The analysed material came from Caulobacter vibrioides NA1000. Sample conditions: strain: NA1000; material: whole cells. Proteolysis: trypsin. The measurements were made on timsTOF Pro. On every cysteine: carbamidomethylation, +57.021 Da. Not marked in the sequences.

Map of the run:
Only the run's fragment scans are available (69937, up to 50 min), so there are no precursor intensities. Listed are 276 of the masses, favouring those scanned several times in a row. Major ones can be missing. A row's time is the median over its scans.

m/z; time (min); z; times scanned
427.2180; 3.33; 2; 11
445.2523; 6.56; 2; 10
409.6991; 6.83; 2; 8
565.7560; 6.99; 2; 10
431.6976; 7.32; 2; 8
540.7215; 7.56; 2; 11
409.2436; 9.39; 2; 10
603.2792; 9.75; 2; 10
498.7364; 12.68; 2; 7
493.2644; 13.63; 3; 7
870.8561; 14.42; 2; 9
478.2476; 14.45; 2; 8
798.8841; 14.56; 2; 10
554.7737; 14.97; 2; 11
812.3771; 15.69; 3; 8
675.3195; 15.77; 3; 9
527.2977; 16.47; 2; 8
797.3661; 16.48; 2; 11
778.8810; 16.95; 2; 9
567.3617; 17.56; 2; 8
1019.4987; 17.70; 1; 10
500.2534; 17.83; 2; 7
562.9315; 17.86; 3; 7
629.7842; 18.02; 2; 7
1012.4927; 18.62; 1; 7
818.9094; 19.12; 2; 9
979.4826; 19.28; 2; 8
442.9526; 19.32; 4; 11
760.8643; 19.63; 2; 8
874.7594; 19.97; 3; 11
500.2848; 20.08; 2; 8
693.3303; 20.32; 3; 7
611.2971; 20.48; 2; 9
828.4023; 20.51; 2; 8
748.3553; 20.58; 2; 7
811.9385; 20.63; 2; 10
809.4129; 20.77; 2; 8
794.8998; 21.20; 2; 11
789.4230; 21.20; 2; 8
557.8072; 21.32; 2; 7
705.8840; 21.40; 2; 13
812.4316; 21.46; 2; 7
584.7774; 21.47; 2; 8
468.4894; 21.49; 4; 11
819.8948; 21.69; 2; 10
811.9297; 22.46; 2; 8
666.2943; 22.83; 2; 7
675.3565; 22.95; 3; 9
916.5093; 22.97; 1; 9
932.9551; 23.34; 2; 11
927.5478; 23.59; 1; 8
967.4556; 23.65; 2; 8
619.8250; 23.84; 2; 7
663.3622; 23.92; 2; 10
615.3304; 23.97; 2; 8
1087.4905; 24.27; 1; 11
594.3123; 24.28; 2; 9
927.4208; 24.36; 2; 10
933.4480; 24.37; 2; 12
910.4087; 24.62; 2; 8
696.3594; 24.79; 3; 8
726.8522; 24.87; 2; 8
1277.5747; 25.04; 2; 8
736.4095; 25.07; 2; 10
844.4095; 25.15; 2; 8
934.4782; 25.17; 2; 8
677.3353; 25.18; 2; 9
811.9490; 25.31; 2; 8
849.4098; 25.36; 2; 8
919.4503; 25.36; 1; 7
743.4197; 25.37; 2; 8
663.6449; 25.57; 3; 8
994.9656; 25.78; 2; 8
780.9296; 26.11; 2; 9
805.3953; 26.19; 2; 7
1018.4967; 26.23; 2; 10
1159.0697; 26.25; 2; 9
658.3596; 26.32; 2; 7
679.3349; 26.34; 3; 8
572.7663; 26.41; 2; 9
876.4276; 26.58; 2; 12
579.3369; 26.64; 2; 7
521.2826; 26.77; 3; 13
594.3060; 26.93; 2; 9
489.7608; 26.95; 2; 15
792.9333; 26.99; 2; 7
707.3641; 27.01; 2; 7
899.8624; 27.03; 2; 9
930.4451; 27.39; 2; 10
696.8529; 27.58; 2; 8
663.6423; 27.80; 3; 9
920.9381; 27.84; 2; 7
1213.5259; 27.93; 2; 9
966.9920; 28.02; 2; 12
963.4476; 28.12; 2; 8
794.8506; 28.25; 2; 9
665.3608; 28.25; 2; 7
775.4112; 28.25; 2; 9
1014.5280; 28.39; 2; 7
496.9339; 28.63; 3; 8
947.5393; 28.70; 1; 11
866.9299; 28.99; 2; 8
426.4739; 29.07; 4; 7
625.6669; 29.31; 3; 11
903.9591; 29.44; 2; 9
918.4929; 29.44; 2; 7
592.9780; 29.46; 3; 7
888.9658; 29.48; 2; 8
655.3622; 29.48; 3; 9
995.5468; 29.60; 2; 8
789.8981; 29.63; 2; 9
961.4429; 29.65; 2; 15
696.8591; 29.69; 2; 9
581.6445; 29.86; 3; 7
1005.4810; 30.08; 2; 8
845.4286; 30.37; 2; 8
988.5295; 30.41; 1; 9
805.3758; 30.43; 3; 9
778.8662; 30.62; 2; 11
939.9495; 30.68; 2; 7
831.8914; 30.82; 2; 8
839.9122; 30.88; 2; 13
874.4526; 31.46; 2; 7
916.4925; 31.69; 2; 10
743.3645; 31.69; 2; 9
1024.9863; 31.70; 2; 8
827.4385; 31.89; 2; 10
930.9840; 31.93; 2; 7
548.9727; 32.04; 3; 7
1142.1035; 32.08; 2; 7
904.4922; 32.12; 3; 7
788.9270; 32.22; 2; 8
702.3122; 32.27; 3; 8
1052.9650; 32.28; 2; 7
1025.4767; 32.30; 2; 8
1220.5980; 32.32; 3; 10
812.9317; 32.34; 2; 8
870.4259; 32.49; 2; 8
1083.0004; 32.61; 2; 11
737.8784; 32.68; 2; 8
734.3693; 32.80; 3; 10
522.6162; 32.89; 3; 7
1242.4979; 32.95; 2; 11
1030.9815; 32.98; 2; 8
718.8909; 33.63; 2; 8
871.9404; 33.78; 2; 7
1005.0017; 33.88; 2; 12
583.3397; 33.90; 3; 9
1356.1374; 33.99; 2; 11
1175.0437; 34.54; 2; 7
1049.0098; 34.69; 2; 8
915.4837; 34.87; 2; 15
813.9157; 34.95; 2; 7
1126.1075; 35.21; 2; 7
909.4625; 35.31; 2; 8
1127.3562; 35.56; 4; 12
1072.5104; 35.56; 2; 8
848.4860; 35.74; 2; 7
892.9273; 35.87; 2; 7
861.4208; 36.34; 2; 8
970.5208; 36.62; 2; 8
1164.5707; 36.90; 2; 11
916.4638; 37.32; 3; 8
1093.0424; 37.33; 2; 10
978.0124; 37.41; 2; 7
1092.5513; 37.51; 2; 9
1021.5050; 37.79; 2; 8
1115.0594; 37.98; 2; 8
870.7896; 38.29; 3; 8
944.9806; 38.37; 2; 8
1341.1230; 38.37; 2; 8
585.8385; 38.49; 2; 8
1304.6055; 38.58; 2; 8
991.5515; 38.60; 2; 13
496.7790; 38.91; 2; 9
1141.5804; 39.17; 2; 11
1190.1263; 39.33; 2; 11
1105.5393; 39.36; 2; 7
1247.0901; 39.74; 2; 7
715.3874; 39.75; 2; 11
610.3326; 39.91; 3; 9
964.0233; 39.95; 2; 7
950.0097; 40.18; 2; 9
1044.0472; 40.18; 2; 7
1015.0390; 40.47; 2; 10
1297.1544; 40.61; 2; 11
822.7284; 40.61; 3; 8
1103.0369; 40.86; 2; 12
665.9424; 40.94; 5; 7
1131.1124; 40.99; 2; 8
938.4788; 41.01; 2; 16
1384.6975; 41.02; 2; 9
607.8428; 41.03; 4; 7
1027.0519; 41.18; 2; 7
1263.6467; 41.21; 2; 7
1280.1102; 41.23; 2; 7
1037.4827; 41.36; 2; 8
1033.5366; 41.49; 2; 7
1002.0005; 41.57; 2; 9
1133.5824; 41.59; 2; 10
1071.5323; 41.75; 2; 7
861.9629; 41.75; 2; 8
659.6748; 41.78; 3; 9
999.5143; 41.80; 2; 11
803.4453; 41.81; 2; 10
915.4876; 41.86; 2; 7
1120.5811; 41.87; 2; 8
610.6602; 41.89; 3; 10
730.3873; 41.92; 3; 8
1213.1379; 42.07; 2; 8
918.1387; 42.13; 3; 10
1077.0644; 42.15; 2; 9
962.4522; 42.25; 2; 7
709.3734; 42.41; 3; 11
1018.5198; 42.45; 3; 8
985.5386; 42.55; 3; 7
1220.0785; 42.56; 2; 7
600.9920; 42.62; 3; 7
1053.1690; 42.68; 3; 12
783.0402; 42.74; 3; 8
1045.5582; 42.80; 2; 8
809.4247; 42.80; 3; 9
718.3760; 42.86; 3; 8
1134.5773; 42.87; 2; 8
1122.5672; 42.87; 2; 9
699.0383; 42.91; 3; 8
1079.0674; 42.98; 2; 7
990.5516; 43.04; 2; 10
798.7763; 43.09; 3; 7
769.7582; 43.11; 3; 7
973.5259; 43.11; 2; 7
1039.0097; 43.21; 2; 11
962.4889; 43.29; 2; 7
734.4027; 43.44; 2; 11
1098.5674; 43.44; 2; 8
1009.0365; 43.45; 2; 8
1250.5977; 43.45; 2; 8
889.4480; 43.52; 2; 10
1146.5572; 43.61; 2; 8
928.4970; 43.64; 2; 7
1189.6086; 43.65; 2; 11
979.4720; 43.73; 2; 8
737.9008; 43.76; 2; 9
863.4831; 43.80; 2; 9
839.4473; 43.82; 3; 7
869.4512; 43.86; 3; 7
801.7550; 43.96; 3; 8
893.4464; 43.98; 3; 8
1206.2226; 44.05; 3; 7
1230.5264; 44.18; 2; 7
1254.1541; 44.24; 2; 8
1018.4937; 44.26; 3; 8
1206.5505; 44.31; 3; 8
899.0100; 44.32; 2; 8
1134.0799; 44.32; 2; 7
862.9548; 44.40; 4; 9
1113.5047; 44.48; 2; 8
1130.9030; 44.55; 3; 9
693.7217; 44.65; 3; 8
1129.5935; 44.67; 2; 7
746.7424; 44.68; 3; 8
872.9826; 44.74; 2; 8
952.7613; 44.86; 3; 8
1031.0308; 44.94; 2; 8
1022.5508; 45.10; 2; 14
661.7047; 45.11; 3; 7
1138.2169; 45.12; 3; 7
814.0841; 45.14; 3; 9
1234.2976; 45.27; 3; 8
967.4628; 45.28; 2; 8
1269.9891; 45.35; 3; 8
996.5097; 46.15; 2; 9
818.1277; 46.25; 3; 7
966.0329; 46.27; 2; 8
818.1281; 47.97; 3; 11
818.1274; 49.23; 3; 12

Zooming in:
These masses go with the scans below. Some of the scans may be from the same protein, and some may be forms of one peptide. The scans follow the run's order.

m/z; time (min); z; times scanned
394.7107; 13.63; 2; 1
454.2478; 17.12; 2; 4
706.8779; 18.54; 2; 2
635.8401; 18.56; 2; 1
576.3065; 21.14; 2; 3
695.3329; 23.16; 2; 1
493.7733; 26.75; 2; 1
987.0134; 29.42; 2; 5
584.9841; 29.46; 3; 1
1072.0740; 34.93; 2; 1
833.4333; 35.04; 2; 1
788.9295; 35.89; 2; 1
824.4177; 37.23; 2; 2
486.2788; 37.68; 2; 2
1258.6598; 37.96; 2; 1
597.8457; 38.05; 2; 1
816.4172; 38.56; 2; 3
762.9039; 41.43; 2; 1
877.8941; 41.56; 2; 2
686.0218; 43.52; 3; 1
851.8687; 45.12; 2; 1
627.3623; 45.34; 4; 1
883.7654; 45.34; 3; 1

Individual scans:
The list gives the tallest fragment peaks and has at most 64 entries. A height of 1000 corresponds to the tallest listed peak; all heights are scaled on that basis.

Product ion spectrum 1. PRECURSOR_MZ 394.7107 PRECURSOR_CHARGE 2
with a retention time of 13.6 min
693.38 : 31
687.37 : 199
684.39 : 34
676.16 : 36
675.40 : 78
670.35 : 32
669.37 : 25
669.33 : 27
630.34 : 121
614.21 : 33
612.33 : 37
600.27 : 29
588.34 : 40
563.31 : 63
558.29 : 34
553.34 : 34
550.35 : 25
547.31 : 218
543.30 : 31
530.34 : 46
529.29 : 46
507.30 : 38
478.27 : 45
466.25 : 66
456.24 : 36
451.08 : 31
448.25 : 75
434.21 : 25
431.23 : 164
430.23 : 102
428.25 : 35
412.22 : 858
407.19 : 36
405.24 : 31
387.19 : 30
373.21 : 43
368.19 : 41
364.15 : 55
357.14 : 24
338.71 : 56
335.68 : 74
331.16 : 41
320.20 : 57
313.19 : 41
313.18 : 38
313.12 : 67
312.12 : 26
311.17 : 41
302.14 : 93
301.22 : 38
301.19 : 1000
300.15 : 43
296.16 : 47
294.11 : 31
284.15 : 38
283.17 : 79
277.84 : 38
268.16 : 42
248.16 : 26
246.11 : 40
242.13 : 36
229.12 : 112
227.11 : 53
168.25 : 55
Best candidate: TGSIEPGK - 99%
Protein: Imidazolonepropionase related amidohydrolase (CCNA_02050, A0A0H3C824)
Fragment ions:
301.19	y_3
412.22	y_4-H2O
687.37	y_7
630.34	y_6
430.23	y_4
335.68	y_7-NH3++
246.11	b_3
612.33	y_6-H2O

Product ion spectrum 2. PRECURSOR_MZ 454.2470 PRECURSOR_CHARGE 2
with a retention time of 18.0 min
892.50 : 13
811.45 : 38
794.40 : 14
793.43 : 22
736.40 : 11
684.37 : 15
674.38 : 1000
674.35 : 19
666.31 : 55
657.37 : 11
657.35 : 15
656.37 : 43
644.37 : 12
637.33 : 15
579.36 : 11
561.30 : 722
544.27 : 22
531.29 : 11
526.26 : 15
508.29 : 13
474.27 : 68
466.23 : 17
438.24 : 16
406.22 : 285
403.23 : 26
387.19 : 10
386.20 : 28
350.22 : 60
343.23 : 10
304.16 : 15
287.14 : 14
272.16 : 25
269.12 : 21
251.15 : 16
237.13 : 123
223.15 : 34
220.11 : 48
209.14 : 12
Best candidate: LKAEFGDK - 90%
Protein: Esterase lipase family protein (CCNA_00037, A0A0H3C2K6)
Fragment ions:
666.31	y_6
466.23	y_4
794.40	y_7

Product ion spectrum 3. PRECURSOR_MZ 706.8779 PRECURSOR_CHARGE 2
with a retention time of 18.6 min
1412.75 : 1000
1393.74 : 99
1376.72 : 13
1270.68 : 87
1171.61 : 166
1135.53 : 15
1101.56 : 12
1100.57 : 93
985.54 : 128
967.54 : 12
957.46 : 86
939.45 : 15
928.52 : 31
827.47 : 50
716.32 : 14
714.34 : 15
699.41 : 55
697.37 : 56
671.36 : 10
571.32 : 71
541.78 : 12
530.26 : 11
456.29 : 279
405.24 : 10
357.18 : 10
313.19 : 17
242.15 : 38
Best candidate: AAVADGTQKDPIAR - 99%
Protein: Proline iminopeptidase (CCNA_00357, A0A0H3C4C7)
Fragment ions:
1412.75	precursor
456.29	y_4
1171.61	y_11
985.54	y_9
1100.57	y_10
1270.68	y_12
957.46	b_10
571.32	y_5
699.41	y_6
827.47	y_7
242.15	b_3
928.52	y_8
313.19	b_4
714.34	b_8
939.45	b_10-H2O
967.54	y_9-H2O
357.18	int(AVAD)
405.24	y_7-H2O++
671.36	y_13++

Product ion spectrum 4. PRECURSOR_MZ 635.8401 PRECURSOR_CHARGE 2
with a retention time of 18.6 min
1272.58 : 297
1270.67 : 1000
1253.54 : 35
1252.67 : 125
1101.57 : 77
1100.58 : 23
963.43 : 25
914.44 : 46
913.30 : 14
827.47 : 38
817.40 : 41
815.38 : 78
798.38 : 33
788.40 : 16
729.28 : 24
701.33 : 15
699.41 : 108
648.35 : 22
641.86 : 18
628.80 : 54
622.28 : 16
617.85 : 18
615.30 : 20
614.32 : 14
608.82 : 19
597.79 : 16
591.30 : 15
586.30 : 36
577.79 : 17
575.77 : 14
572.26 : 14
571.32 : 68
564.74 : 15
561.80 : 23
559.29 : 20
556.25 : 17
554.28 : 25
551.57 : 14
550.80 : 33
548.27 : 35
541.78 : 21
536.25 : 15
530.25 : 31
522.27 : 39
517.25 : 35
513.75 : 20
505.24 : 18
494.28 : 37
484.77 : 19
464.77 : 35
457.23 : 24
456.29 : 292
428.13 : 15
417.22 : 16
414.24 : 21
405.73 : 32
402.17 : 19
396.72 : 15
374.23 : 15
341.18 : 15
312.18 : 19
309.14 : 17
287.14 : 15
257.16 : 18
Compared with scan 3, the neutral mass is about 142.08 Da lighter. Recurring here: that scan's y_4, y_5, y_6, y_7 and y_10. Moved by the same mass: that scan's b_8 to 572.26 (b_6 here), b_10 to 815.38 (b_8 here).
Best candidate: VADGTQKDPIAR - 99%
Protein: Proline iminopeptidase (CCNA_00357, A0A0H3C4C7)
Fragment ions:
1270.67	precursor
456.29	y_4
699.41	y_6
815.38	b_8
571.32	y_5
827.47	y_7
586.30	y_11++
464.77	y_8++
550.80	y_10++
405.73	y_7-NH3++
1100.58	y_10
541.78	y_10-H2O++
414.24	y_7++
577.79	y_11-NH3++
287.14	int(GTQ)
572.26	b_6

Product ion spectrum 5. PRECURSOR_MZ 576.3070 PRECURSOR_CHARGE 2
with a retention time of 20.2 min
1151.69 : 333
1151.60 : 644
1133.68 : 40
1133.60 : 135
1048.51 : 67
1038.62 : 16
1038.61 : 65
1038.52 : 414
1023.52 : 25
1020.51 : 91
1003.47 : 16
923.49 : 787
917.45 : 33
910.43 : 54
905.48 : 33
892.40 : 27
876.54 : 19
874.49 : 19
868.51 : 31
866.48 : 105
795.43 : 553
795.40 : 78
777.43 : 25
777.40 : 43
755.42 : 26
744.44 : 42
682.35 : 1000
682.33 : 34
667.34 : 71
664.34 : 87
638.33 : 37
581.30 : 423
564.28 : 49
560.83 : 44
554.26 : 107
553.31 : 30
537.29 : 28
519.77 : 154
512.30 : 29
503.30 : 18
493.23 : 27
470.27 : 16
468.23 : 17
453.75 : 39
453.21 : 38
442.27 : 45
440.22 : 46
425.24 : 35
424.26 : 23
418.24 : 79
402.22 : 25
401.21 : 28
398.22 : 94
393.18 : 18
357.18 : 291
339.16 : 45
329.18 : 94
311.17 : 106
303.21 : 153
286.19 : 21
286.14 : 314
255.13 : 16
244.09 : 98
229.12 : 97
Best candidate: IDGALTYDRK - 99%
Protein: Imidazolonepropionase related amidohydrolase (CCNA_02050, A0A0H3C824)
Fragment ions:
682.35	y_5
923.49	y_8
1151.60	precursor
795.43	y_6
581.30	y_4
1038.52	y_9
286.14	b_3
357.18	b_4
519.77	y_9++
303.21	y_2
866.48	y_7
244.09	int(DGA)
229.12	b_2
398.22	y_6++
329.18	a_4
1020.51	y_9-H2O
664.34	y_5-H2O
418.24	y_3
564.28	y_4-NH3
339.16	b_4-H2O
905.48	y_8-H2O
401.21	y_3-NH3
493.23	int(LTYD)
777.43	y_6-H2O
286.19	y_2-NH3

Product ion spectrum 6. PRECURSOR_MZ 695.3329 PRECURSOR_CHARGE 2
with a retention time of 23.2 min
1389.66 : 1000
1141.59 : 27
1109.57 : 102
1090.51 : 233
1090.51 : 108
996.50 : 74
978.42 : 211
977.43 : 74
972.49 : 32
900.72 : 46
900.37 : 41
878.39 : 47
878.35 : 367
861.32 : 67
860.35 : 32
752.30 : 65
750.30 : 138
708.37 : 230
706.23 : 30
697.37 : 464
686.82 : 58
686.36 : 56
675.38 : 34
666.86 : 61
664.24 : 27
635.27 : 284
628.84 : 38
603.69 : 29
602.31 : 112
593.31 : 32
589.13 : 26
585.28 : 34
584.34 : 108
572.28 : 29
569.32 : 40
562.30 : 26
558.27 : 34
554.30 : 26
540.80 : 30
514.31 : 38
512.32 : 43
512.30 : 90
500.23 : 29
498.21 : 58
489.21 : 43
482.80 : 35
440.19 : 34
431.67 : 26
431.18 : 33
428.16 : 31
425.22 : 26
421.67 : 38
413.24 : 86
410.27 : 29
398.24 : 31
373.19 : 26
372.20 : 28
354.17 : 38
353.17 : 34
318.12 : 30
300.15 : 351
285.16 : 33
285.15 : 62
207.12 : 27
Best candidate: GEILVQN(deam)HCYR - 99%
Protein: Imidazolonepropionase related amidohydrolase (CCNA_02050, A0A0H3C824)
Fragment ions:
1389.66	precursor
878.35	y_6
300.15	b_3
635.27	y_4
1090.51	y_8
750.30	y_5
602.31	y_9++
512.30	b_5
413.24	b_4
977.43	y_7
861.32	y_6-NH3
498.21	y_3
686.82	precursor-NH3++
489.21	y_7++

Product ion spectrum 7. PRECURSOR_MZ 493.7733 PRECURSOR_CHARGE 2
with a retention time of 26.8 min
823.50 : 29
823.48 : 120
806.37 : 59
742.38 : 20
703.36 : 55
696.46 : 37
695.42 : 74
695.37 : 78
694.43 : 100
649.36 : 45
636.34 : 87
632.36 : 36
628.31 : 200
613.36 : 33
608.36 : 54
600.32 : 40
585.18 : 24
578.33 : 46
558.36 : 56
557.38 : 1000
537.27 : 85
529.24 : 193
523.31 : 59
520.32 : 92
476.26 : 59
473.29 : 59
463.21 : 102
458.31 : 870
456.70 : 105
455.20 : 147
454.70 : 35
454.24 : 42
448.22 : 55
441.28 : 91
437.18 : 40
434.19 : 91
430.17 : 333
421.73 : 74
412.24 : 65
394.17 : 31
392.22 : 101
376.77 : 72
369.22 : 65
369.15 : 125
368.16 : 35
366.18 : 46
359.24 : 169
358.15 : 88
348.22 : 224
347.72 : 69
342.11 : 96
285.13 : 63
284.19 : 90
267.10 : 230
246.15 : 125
Best candidate: YEHVVIAR - 99%
Protein: Small ribosomal subunit protein bS6 (rpsF, B8GVN6)
Fragment ions:
557.38	y_5
458.31	y_4
430.17	b_3
628.31	b_5
529.24	b_4
359.24	y_3
823.48	y_7
694.43	y_6
441.28	y_4-NH3
347.72	y_6++
412.24	y_7++
366.18	int(EHV)
600.32	a_5

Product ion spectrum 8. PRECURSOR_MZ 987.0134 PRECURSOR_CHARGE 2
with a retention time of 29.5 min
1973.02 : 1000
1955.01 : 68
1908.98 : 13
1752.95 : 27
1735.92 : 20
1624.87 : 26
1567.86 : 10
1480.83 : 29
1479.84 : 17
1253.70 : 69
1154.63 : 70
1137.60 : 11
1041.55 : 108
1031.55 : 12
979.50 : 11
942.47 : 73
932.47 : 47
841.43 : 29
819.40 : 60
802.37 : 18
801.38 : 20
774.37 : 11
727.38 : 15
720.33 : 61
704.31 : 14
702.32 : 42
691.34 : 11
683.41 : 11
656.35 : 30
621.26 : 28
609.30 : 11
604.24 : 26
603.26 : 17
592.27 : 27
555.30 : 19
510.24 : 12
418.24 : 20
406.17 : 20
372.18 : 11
Best candidate: GYQGSQVVIVTNATHGVSR - 99%
Protein: Proline iminopeptidase (CCNA_00357, A0A0H3C4C7)
Fragment ions:
1973.02	precursor
1041.55	y_10
942.47	y_9
1154.63	y_11
1253.70	y_12
720.33	b_7
819.40	b_8
932.47	b_9
702.32	b_7-H2O
656.35	y_6
1480.83	y_14
841.43	y_8
621.26	b_6
1752.95	y_17
1624.87	y_16
604.24	b_6-NH3
1735.92	y_17-NH3
406.17	b_4
418.24	y_4
555.30	y_5
802.37	b_8-NH3
603.26	b_6-H2O
727.38	y_7
1031.55	b_10
1137.60	y_11-NH3
1567.86	y_15

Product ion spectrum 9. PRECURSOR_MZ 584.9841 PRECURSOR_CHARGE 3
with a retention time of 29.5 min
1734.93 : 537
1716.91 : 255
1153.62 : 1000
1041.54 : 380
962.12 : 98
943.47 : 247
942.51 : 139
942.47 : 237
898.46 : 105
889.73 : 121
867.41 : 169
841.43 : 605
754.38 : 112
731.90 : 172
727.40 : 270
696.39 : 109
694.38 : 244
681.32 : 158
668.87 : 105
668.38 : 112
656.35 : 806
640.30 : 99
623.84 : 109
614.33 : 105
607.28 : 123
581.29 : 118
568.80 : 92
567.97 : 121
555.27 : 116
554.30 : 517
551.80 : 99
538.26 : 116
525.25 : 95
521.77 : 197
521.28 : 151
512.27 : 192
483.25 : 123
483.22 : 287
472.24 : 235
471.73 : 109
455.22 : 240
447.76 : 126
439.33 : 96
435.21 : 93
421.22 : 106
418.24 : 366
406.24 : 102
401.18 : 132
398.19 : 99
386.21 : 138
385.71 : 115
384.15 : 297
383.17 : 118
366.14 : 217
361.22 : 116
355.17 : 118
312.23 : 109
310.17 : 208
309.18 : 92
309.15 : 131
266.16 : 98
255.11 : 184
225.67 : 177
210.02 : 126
Compared with scan 8, the neutral mass is about 220.08 Da lighter. Recurring here: that scan's y_4, y_6, y_7, y_8, y_9 and y_10. Moved by the same mass: scan 8's b_6 to 401.18 (b_4 here).
Best candidate: QGSQVVIVTNATHGVSR - 99%
Protein: Proline iminopeptidase (CCNA_00357, A0A0H3C4C7)
Fragment ions:
656.35	y_6
841.43	y_8
1041.54	y_10
418.24	y_4
384.15	b_4-NH3
483.22	b_5-NH3
727.40	y_7
943.47	y_9 13C
694.38	b_7-H2O
942.47	y_9
512.27	y_10-H2O++
255.11	b_3-H2O
731.90	y_14-H2O++
521.28	y_10++
401.18	b_4
383.17	b_4-H2O
361.22	y_3
538.26	y_5-NH3
668.38	y_13-NH3++
312.23	int(VVI)
471.73	y_9++
421.22	y_8++
568.80	y_11-H2O++

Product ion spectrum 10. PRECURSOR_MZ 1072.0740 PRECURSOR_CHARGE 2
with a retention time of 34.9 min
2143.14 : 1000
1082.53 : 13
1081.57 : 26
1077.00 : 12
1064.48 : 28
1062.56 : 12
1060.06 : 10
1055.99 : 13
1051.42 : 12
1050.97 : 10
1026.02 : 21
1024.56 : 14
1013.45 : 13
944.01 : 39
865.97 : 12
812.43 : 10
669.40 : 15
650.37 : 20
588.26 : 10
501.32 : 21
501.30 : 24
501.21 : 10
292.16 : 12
Best candidate: AGQPPVVYLHGGPGGSAVGGLPR - 60%
Protein: Proline iminopeptidase (CCNA_00357, A0A0H3C4C7), if the peptide is right
Fragment ions:
2143.14	precursor
944.01	y_20++
1081.57	y_13
669.40	y_7
1024.56	y_12
1062.56	b_10
812.43	b_8

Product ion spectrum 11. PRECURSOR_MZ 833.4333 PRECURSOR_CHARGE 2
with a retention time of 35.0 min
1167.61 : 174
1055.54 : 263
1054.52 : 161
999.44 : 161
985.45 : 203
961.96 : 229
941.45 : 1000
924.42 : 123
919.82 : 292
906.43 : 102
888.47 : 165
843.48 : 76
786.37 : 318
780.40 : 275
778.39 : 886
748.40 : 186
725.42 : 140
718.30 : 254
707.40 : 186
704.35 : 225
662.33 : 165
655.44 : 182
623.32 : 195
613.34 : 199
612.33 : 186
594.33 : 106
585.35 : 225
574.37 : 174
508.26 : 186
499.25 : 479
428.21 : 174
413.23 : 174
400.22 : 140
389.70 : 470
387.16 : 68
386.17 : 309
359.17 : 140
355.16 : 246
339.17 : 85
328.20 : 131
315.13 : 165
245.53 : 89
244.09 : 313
Best candidate: DAQAIIACMKAFQAK - 90%
Protein: Proline iminopeptidase (CCNA_00357, A0A0H3C4C7)
Fragment ions:
499.25	b_5
386.17	b_4
612.33	b_6
1167.61	y_10
315.13	b_3
1054.52	y_9
594.33	b_6-H2O

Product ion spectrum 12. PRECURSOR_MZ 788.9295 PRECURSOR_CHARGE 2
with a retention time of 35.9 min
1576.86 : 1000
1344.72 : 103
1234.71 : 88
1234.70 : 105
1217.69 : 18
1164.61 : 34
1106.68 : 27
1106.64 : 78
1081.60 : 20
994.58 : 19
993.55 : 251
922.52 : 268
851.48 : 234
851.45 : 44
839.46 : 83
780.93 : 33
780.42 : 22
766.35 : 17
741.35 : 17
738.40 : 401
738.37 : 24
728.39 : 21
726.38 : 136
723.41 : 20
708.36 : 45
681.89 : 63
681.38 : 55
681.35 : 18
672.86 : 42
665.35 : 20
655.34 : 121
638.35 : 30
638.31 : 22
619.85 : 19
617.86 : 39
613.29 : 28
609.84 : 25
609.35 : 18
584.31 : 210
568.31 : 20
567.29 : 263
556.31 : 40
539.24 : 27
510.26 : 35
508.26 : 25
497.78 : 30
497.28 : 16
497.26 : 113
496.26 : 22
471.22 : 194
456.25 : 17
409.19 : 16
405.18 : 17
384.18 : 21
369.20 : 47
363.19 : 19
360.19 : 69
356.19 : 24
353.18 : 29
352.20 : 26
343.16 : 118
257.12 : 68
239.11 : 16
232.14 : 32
Best candidate: DVQQLAALGLAQHGR - 99%
Protein: Uncharacterized protein (CCNA_01458, A0A0H3C6M1)
Fragment ions:
1576.86	precursor
738.40	y_7
922.52	y_9
993.55	y_10
851.48	y_8
584.31	b_5
471.22	b_4
726.38	b_7
655.34	b_6
343.16	b_3
497.26	y_4
1234.70	y_12
839.46	b_8
1106.64	y_11
257.12	int(QQ)
681.89	y_13++
681.38	y_6
369.20	y_3
708.36	b_7-H2O
556.31	a_5
617.86	y_12++
780.93	precursor-NH3++ 13C
232.14	y_2
609.84	y_12-NH3++ 13C
356.19	int(VQQ)
780.42	precursor-NH3++
638.31	b_6-NH3
609.35	y_12-NH3++
1217.69	y_12-NH3
497.28	y_10++

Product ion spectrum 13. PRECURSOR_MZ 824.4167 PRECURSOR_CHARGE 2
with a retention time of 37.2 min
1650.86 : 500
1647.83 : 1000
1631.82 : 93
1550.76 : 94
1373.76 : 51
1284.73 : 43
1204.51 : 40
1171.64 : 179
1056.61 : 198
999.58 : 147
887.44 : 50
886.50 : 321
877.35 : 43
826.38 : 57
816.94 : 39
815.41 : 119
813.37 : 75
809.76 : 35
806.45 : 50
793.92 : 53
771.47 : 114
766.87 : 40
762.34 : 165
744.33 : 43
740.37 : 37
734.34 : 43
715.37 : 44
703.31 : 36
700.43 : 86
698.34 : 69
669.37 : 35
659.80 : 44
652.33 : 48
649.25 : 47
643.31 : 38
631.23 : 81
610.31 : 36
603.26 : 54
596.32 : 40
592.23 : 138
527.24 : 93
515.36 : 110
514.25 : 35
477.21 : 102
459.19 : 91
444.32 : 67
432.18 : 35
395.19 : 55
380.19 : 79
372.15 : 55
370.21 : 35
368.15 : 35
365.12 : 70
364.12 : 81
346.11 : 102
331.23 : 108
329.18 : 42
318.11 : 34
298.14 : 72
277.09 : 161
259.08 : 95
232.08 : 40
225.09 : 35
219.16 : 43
Best candidate: M(ox)ESLDGIDANAAILAK - 99%
Protein: Imidazolonepropionase related amidohydrolase (CCNA_02050, A0A0H3C824)
Fragment ions:
1647.83	precursor
886.50	y_9
1056.61	y_11
1171.64	y_12
762.34	b_7
277.09	b_2
999.58	y_10
592.23	b_5
815.41	precursor-H2O++
771.47	y_8
515.36	y_5
331.23	y_3
346.11	b_3-H2O
259.08	b_2-H2O
459.19	b_4-H2O
700.43	y_7
631.23	b_6-H2O
364.12	b_3
813.37	b_8-CH4SO
698.34	b_7-CH4SO
444.32	y_4
372.15	int(DANA)
649.25	b_6
877.35	b_8
734.34	a_7
744.33	b_7-H2O
1284.73	y_13
1204.51	b_12
370.21	int(NAAI)

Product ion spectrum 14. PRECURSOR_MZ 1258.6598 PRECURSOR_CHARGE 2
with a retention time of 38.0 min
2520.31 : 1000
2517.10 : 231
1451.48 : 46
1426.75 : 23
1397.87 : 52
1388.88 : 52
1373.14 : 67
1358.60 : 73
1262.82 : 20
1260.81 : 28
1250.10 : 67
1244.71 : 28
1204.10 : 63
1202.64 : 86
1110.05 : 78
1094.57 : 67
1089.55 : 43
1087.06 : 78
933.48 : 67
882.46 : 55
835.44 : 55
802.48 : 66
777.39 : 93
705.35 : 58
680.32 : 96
Best candidate: WITPGIVDAHSHLGVYPSPGVSAR - 60%
Protein: Imidazolonepropionase related amidohydrolase (CCNA_02050, A0A0H3C824), if the peptide is right
Fragment ions:
1202.64	y_12
933.48	y_9
705.35	b_13-H2O++
882.46	b_8
1089.55	y_11
1426.75	y_14

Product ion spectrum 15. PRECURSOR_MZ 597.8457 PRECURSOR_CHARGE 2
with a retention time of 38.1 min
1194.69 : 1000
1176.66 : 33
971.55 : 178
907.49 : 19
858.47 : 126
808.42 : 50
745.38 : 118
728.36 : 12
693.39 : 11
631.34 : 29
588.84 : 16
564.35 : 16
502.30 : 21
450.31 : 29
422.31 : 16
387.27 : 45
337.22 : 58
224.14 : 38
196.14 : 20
Best candidate: unidentified

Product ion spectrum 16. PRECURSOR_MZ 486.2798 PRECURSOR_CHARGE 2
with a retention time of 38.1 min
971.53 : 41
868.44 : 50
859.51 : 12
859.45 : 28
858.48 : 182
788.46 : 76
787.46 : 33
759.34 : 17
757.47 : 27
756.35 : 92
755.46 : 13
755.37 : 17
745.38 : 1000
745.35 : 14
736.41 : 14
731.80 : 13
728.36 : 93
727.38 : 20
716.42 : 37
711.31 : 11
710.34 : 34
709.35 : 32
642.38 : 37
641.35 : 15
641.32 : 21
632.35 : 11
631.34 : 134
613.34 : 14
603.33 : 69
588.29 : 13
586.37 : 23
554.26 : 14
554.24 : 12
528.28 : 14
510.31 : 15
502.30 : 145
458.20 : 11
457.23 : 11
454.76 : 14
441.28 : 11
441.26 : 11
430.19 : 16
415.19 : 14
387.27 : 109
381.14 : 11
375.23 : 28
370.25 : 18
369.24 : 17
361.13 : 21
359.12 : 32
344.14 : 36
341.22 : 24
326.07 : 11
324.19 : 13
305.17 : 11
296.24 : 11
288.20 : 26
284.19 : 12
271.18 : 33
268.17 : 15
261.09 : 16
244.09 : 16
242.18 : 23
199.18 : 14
Best candidate: LINEDVLR - 99%
Protein: Small ribosomal subunit protein bS6 (rpsF, B8GVN6)
Fragment ions:
745.38	y_6
502.30	y_4
631.34	y_5
387.27	y_3
728.36	y_6-NH3
344.14	int(EDV)
271.18	y_2-NH3
359.12	int(NED)
288.20	y_2
341.22	b_3
727.38	y_6-H2O
199.18	a_2
324.19	b_3-NH3
457.23	int(EDVL)

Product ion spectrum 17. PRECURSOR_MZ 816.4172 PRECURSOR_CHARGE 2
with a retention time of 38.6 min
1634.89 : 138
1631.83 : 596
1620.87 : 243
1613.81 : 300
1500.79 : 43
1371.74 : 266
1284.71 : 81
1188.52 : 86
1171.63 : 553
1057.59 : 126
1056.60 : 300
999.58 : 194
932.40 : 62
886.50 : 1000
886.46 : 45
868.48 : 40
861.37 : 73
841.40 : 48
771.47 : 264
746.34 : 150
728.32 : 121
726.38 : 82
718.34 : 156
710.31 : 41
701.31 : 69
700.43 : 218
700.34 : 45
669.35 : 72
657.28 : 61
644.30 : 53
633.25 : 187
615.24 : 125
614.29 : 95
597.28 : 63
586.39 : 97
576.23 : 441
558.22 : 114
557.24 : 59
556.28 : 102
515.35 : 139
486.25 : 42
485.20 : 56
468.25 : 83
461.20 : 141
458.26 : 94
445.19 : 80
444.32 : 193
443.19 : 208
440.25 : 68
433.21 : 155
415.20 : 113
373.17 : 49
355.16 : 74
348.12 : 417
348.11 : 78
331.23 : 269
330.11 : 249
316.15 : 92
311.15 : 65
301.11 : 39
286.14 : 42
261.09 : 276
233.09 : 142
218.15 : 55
Relative to scan 13, the neutral mass is about 16.00 Da lighter. Shared peaks include that scan's y_5, y_7, y_8, y_9, y_10, y_11, y_12 and y_13. Moved by the same mass: scan 13's b_2 to 261.09, b_3 to 348.12, b_5 to 576.23, b_6 to 633.25, b_7 to 746.34.
Best candidate: MESLDGIDANAAILAK - 99%
Protein: Imidazolonepropionase related amidohydrolase (CCNA_02050, A0A0H3C824)
Fragment ions:
886.50	y_9
1631.83	precursor
1171.63	y_12
576.23	b_5
348.12	b_3
1056.60	y_11
261.09	b_2
331.23	y_3
1371.74	y_14
771.47	y_8
330.11	b_3-H2O
700.43	y_7
443.19	b_4-H2O
999.58	y_10
444.32	y_4
633.25	b_6
718.34	a_7
433.21	a_4
746.34	b_7
233.09	a_2
461.20	b_4
515.35	y_5
615.24	b_6-H2O
728.32	b_7-H2O
558.22	b_5-H2O
586.39	y_6
316.15	int(SLD)
1188.52	b_12
1284.71	y_13
445.19	int(ESLD)
861.37	b_8
932.40	b_9
373.17	int(SLDG)
1500.79	y_15
286.14	int(LDG)
868.48	y_9-H2O
301.11	int(DAN)

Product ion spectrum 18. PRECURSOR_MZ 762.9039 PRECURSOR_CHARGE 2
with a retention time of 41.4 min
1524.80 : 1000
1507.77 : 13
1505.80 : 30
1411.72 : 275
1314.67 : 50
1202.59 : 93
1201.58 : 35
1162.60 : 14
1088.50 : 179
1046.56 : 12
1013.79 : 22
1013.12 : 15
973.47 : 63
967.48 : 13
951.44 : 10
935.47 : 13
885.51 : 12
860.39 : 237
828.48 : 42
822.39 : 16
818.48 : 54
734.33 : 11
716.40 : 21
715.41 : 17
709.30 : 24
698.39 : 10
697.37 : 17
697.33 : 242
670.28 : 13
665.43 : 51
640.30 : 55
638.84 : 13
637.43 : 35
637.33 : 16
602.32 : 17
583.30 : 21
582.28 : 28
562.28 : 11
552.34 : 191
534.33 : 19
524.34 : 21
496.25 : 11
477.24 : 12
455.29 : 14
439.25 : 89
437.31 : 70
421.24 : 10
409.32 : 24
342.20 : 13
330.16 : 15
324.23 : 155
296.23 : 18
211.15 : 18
Best candidate: LPLIDLYGGSYGTR - 99%
Protein: Proline iminopeptidase (CCNA_00357, A0A0H3C4C7)
Fragment ions:
1524.80	precursor
1411.72	y_13
697.33	y_7
860.39	y_8
552.34	b_5
1088.50	y_10
324.23	b_3
439.25	int(PLID)
437.31	b_4
973.47	y_9
640.30	y_6
665.43	b_6
1314.67	y_12
828.48	b_7
637.43	a_6
1201.58	y_11
409.32	a_4
524.34	a_5
534.33	b_5-H2O
296.23	a_3
211.15	b_2
697.37	y_13-H2O++
715.41	int(PLIDLY)
455.29	int(LIDL)
342.20	int(LID)
885.51	b_8
496.25	y_4

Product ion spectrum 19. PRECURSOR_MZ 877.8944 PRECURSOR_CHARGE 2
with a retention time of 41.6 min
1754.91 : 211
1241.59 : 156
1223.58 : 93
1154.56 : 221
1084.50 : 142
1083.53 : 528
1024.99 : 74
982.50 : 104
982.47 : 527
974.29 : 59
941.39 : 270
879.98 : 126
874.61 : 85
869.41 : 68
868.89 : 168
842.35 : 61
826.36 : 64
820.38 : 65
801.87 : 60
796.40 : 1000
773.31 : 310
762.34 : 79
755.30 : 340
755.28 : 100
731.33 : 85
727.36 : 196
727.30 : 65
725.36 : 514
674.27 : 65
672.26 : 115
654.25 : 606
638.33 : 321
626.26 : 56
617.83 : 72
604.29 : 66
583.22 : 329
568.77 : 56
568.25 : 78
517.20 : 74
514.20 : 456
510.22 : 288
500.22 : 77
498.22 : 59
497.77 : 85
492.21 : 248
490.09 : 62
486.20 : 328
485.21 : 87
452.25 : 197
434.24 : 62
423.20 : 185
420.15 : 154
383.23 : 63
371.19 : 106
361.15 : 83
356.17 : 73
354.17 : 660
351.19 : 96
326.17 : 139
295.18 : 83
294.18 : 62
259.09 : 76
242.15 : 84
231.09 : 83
Best candidate: (pyro)-EEICSATWASWTGFK - 75%
Protein: Imidazolonepropionase related amidohydrolase (CCNA_02050, A0A0H3C824), if the peptide is right
Fragment ions:
796.40	y_7
354.17	b_3
654.25	b_6-H2O
1083.53	y_9
982.47	y_8
725.36	y_6
514.20	b_4
755.30	b_7-H2O
583.22	b_5-H2O
486.20	a_4
638.33	y_5
773.31	b_7
941.39	b_8-H2O
1154.56	y_10
452.25	y_4
868.89	precursor-H2O++
1241.59	y_11
420.15	int(CSAT)
326.17	a_3
672.26	b_6
1223.58	y_11-H2O
294.18	y_2
434.24	y_4-H2O
568.77	y_10-H2O++

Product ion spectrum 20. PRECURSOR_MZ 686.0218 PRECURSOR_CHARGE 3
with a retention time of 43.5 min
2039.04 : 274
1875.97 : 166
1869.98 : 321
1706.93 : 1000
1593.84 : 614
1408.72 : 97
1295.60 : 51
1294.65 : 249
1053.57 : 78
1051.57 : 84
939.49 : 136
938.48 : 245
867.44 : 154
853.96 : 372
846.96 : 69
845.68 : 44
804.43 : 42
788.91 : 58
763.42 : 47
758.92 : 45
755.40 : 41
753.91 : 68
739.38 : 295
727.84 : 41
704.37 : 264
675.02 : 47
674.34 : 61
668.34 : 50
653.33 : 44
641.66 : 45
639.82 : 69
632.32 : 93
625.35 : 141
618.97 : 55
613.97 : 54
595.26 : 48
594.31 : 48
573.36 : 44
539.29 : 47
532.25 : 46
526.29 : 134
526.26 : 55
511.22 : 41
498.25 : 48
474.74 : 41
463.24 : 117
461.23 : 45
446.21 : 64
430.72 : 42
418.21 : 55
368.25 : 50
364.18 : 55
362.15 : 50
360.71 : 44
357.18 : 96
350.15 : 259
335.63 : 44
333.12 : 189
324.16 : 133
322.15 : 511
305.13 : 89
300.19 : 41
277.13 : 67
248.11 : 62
Best candidate: WYLSVINEIAQNHDVVR - 99%
Protein: Nucleotidyltransferase family protein (CCNA_01210, A0A0H3C7D9)
Fragment ions:
1706.93	y_15
1593.84	y_14
322.15	a_2
853.96	y_15++
1869.98	y_16
739.38	y_6
704.37	y_12++
350.15	b_2
1294.65	y_11
938.48	y_8
867.44	y_7
625.35	y_5
526.29	y_9++
463.24	b_3
357.18	int(INE)
1051.57	y_9
753.91	y_13++
788.91	y_14-NH3++
532.25	b_4-H2O
461.23	y_8-NH3++
300.19	int(LSV)

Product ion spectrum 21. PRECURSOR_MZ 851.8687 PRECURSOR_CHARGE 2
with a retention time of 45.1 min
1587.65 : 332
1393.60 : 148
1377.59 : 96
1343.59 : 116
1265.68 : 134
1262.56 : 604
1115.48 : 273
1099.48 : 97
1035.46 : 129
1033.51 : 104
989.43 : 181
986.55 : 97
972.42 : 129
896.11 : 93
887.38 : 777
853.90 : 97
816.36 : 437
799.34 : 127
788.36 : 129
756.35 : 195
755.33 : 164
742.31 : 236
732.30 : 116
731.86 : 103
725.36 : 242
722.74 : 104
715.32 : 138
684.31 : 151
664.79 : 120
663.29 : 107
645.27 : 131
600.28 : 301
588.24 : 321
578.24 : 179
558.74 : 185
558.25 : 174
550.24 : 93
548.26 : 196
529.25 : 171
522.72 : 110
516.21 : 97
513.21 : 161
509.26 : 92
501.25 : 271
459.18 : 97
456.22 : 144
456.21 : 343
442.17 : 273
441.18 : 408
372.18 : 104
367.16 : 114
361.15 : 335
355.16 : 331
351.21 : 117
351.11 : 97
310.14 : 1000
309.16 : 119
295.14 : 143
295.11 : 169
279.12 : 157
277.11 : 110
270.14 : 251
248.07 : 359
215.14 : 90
Best candidate: SCLPAADTPMAFMYQ - 99%
Protein: Proline iminopeptidase (CCNA_00357, A0A0H3C4C7)
Fragment ions:
310.14	y_2
887.38	y_7
1262.56	b_12
816.36	b_8
441.18	y_3
248.07	b_2
456.21	int(PAADT)
361.15	b_3
355.16	int(PAAD)
588.24	y_4
600.28	b_6
1115.48	b_11
501.25	a_5
529.25	b_5
513.21	int(AFMY)
279.12	int(FM)
1393.60	b_13
715.32	b_7
788.36	a_8

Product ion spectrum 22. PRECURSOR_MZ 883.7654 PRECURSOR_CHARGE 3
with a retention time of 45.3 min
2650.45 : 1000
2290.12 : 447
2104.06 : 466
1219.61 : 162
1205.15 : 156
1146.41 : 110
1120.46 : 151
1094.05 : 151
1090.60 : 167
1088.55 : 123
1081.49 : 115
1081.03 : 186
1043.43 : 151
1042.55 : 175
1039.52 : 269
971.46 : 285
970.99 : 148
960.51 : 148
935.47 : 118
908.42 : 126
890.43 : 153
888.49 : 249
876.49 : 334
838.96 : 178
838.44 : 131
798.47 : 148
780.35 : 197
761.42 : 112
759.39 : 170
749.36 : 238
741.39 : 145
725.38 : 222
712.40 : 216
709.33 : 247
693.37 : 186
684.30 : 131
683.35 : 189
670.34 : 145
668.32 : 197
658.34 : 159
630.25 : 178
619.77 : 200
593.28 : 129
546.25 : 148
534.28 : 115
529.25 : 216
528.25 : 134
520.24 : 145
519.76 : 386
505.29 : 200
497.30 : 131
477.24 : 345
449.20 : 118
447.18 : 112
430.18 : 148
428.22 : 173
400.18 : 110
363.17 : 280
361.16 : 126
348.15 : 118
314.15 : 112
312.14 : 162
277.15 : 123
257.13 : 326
Best candidate: DPFSVYAQAEQVYIDGALTYDRK - 90%
Protein: Imidazolonepropionase related amidohydrolase (CCNA_02050, A0A0H3C824)
Fragment ions:
2104.06	y_18
2290.12	y_20
519.76	y_9++
363.17	int(YAQ)
709.33	b_6
780.35	b_7
428.22	int(AEQV)
546.25	b_5
970.99	y_17++
520.24	int(EQVY)
528.25	b_5-H2O
908.42	b_8
449.20	int(YIDG)
935.47	y_16++
447.18	b_4
400.18	int(AQAE)

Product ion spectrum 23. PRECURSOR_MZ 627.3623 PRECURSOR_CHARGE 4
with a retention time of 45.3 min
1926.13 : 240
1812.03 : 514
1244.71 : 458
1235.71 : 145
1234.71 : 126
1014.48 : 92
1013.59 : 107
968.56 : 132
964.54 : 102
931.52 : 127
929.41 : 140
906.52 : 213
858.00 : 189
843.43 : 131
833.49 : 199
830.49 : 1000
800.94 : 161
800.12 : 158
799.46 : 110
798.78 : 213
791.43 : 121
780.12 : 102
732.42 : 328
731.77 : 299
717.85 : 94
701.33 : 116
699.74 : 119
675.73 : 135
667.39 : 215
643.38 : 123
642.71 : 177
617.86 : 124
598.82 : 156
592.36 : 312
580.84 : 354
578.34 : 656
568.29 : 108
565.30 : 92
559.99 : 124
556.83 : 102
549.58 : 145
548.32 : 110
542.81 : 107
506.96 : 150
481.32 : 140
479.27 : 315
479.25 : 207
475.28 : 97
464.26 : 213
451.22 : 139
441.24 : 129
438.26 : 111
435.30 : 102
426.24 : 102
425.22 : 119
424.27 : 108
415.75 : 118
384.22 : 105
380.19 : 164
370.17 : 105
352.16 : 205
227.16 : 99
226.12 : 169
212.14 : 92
Best candidate: IGSGPAVIVIHEVPGLHPGVLAFAR - 60%
Protein: Esterase lipase family protein (CCNA_00037, A0A0H3C2K6), if the peptide is right
Fragment ions:
830.49	y_8
1812.03	y_17
667.39	y_13++
464.26	y_4
906.52	y_17++
226.12	int(GPA)
380.19	int(IHE)
1235.71	y_12 13C
1234.71	y_12
617.86	y_12++
791.43	y_15-H2O++
415.75	y_8++

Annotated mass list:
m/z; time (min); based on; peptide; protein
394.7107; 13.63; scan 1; TGSIEPGK; Imidazolonepropionase related amidohydrolase (A0A0H3C824)
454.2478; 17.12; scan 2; LKAEFGDK; Esterase lipase family protein (A0A0H3C2K6)
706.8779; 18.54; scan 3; AAVADGTQKDPIAR; Proline iminopeptidase (A0A0H3C4C7)
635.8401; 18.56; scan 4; VADGTQKDPIAR; Proline iminopeptidase (A0A0H3C4C7)
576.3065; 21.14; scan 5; IDGALTYDRK; Imidazolonepropionase related amidohydrolase (A0A0H3C824)
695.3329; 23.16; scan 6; GEILVQN(deam)HCYR; Imidazolonepropionase related amidohydrolase (A0A0H3C824)
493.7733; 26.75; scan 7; YEHVVIAR; rpsF
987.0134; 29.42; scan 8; GYQGSQVVIVTNATHGVSR; Proline iminopeptidase (A0A0H3C4C7)
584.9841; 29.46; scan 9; QGSQVVIVTNATHGVSR; Proline iminopeptidase (A0A0H3C4C7)
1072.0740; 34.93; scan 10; AGQPPVVYLHGGPGGSAVGGLPR (uncertain); Proline iminopeptidase (A0A0H3C4C7), if the peptide is right
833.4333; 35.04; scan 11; DAQAIIACMKAFQAK; Proline iminopeptidase (A0A0H3C4C7)
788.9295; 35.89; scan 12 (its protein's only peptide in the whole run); DVQQLAALGLAQHGR; Uncharacterized protein (A0A0H3C6M1) (rests on one peptide)
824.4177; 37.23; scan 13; M(ox)ESLDGIDANAAILAK; Imidazolonepropionase related amidohydrolase (A0A0H3C824)
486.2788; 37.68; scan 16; LINEDVLR; rpsF
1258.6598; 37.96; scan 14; WITPGIVDAHSHLGVYPSPGVSAR (uncertain); Imidazolonepropionase related amidohydrolase (A0A0H3C824), if the peptide is right
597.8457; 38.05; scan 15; unassigned; -
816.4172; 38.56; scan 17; MESLDGIDANAAILAK; Imidazolonepropionase related amidohydrolase (A0A0H3C824)
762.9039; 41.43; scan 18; LPLIDLYGGSYGTR; Proline iminopeptidase (A0A0H3C4C7)
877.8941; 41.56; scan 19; (pyro)-EEICSATWASWTGFK (uncertain); Imidazolonepropionase related amidohydrolase (A0A0H3C824), if the peptide is right
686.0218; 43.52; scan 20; WYLSVINEIAQNHDVVR; Nucleotidyltransferase family protein (A0A0H3C7D9)
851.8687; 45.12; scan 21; SCLPAADTPMAFMYQ; Proline iminopeptidase (A0A0H3C4C7)
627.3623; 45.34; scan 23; IGSGPAVIVIHEVPGLHPGVLAFAR (uncertain); Esterase lipase family protein (A0A0H3C2K6), if the peptide is right
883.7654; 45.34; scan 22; DPFSVYAQAEQVYIDGALTYDRK; Imidazolonepropionase related amidohydrolase (A0A0H3C824)

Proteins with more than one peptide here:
- Scans 1, 5, 6, 13, 17 and 22: 5 peptides of Imidazolonepropionase related amidohydrolase (CCNA_02050, A0A0H3C824). These scans cover residues 293-303, 355-370, 429-436 and 446-468 of its 489 residues. Scans 14 and 19 may belong here too.
- Scans 3, 4, 8, 9, 11, 18 and 21: 7 peptides of Proline iminopeptidase (CCNA_00357, A0A0H3C4C7). These scans cover residues 150-164, 189-202, 350-363, 420-438 and 461-475 of its 475 residues. Scan 10 may belong here too.
- Scans 7 and 16: 2 peptides of Small ribosomal subunit protein bS6 (rpsF, B8GVN6). These scans cover residues 4-11 and 80-87 of its 126 residues.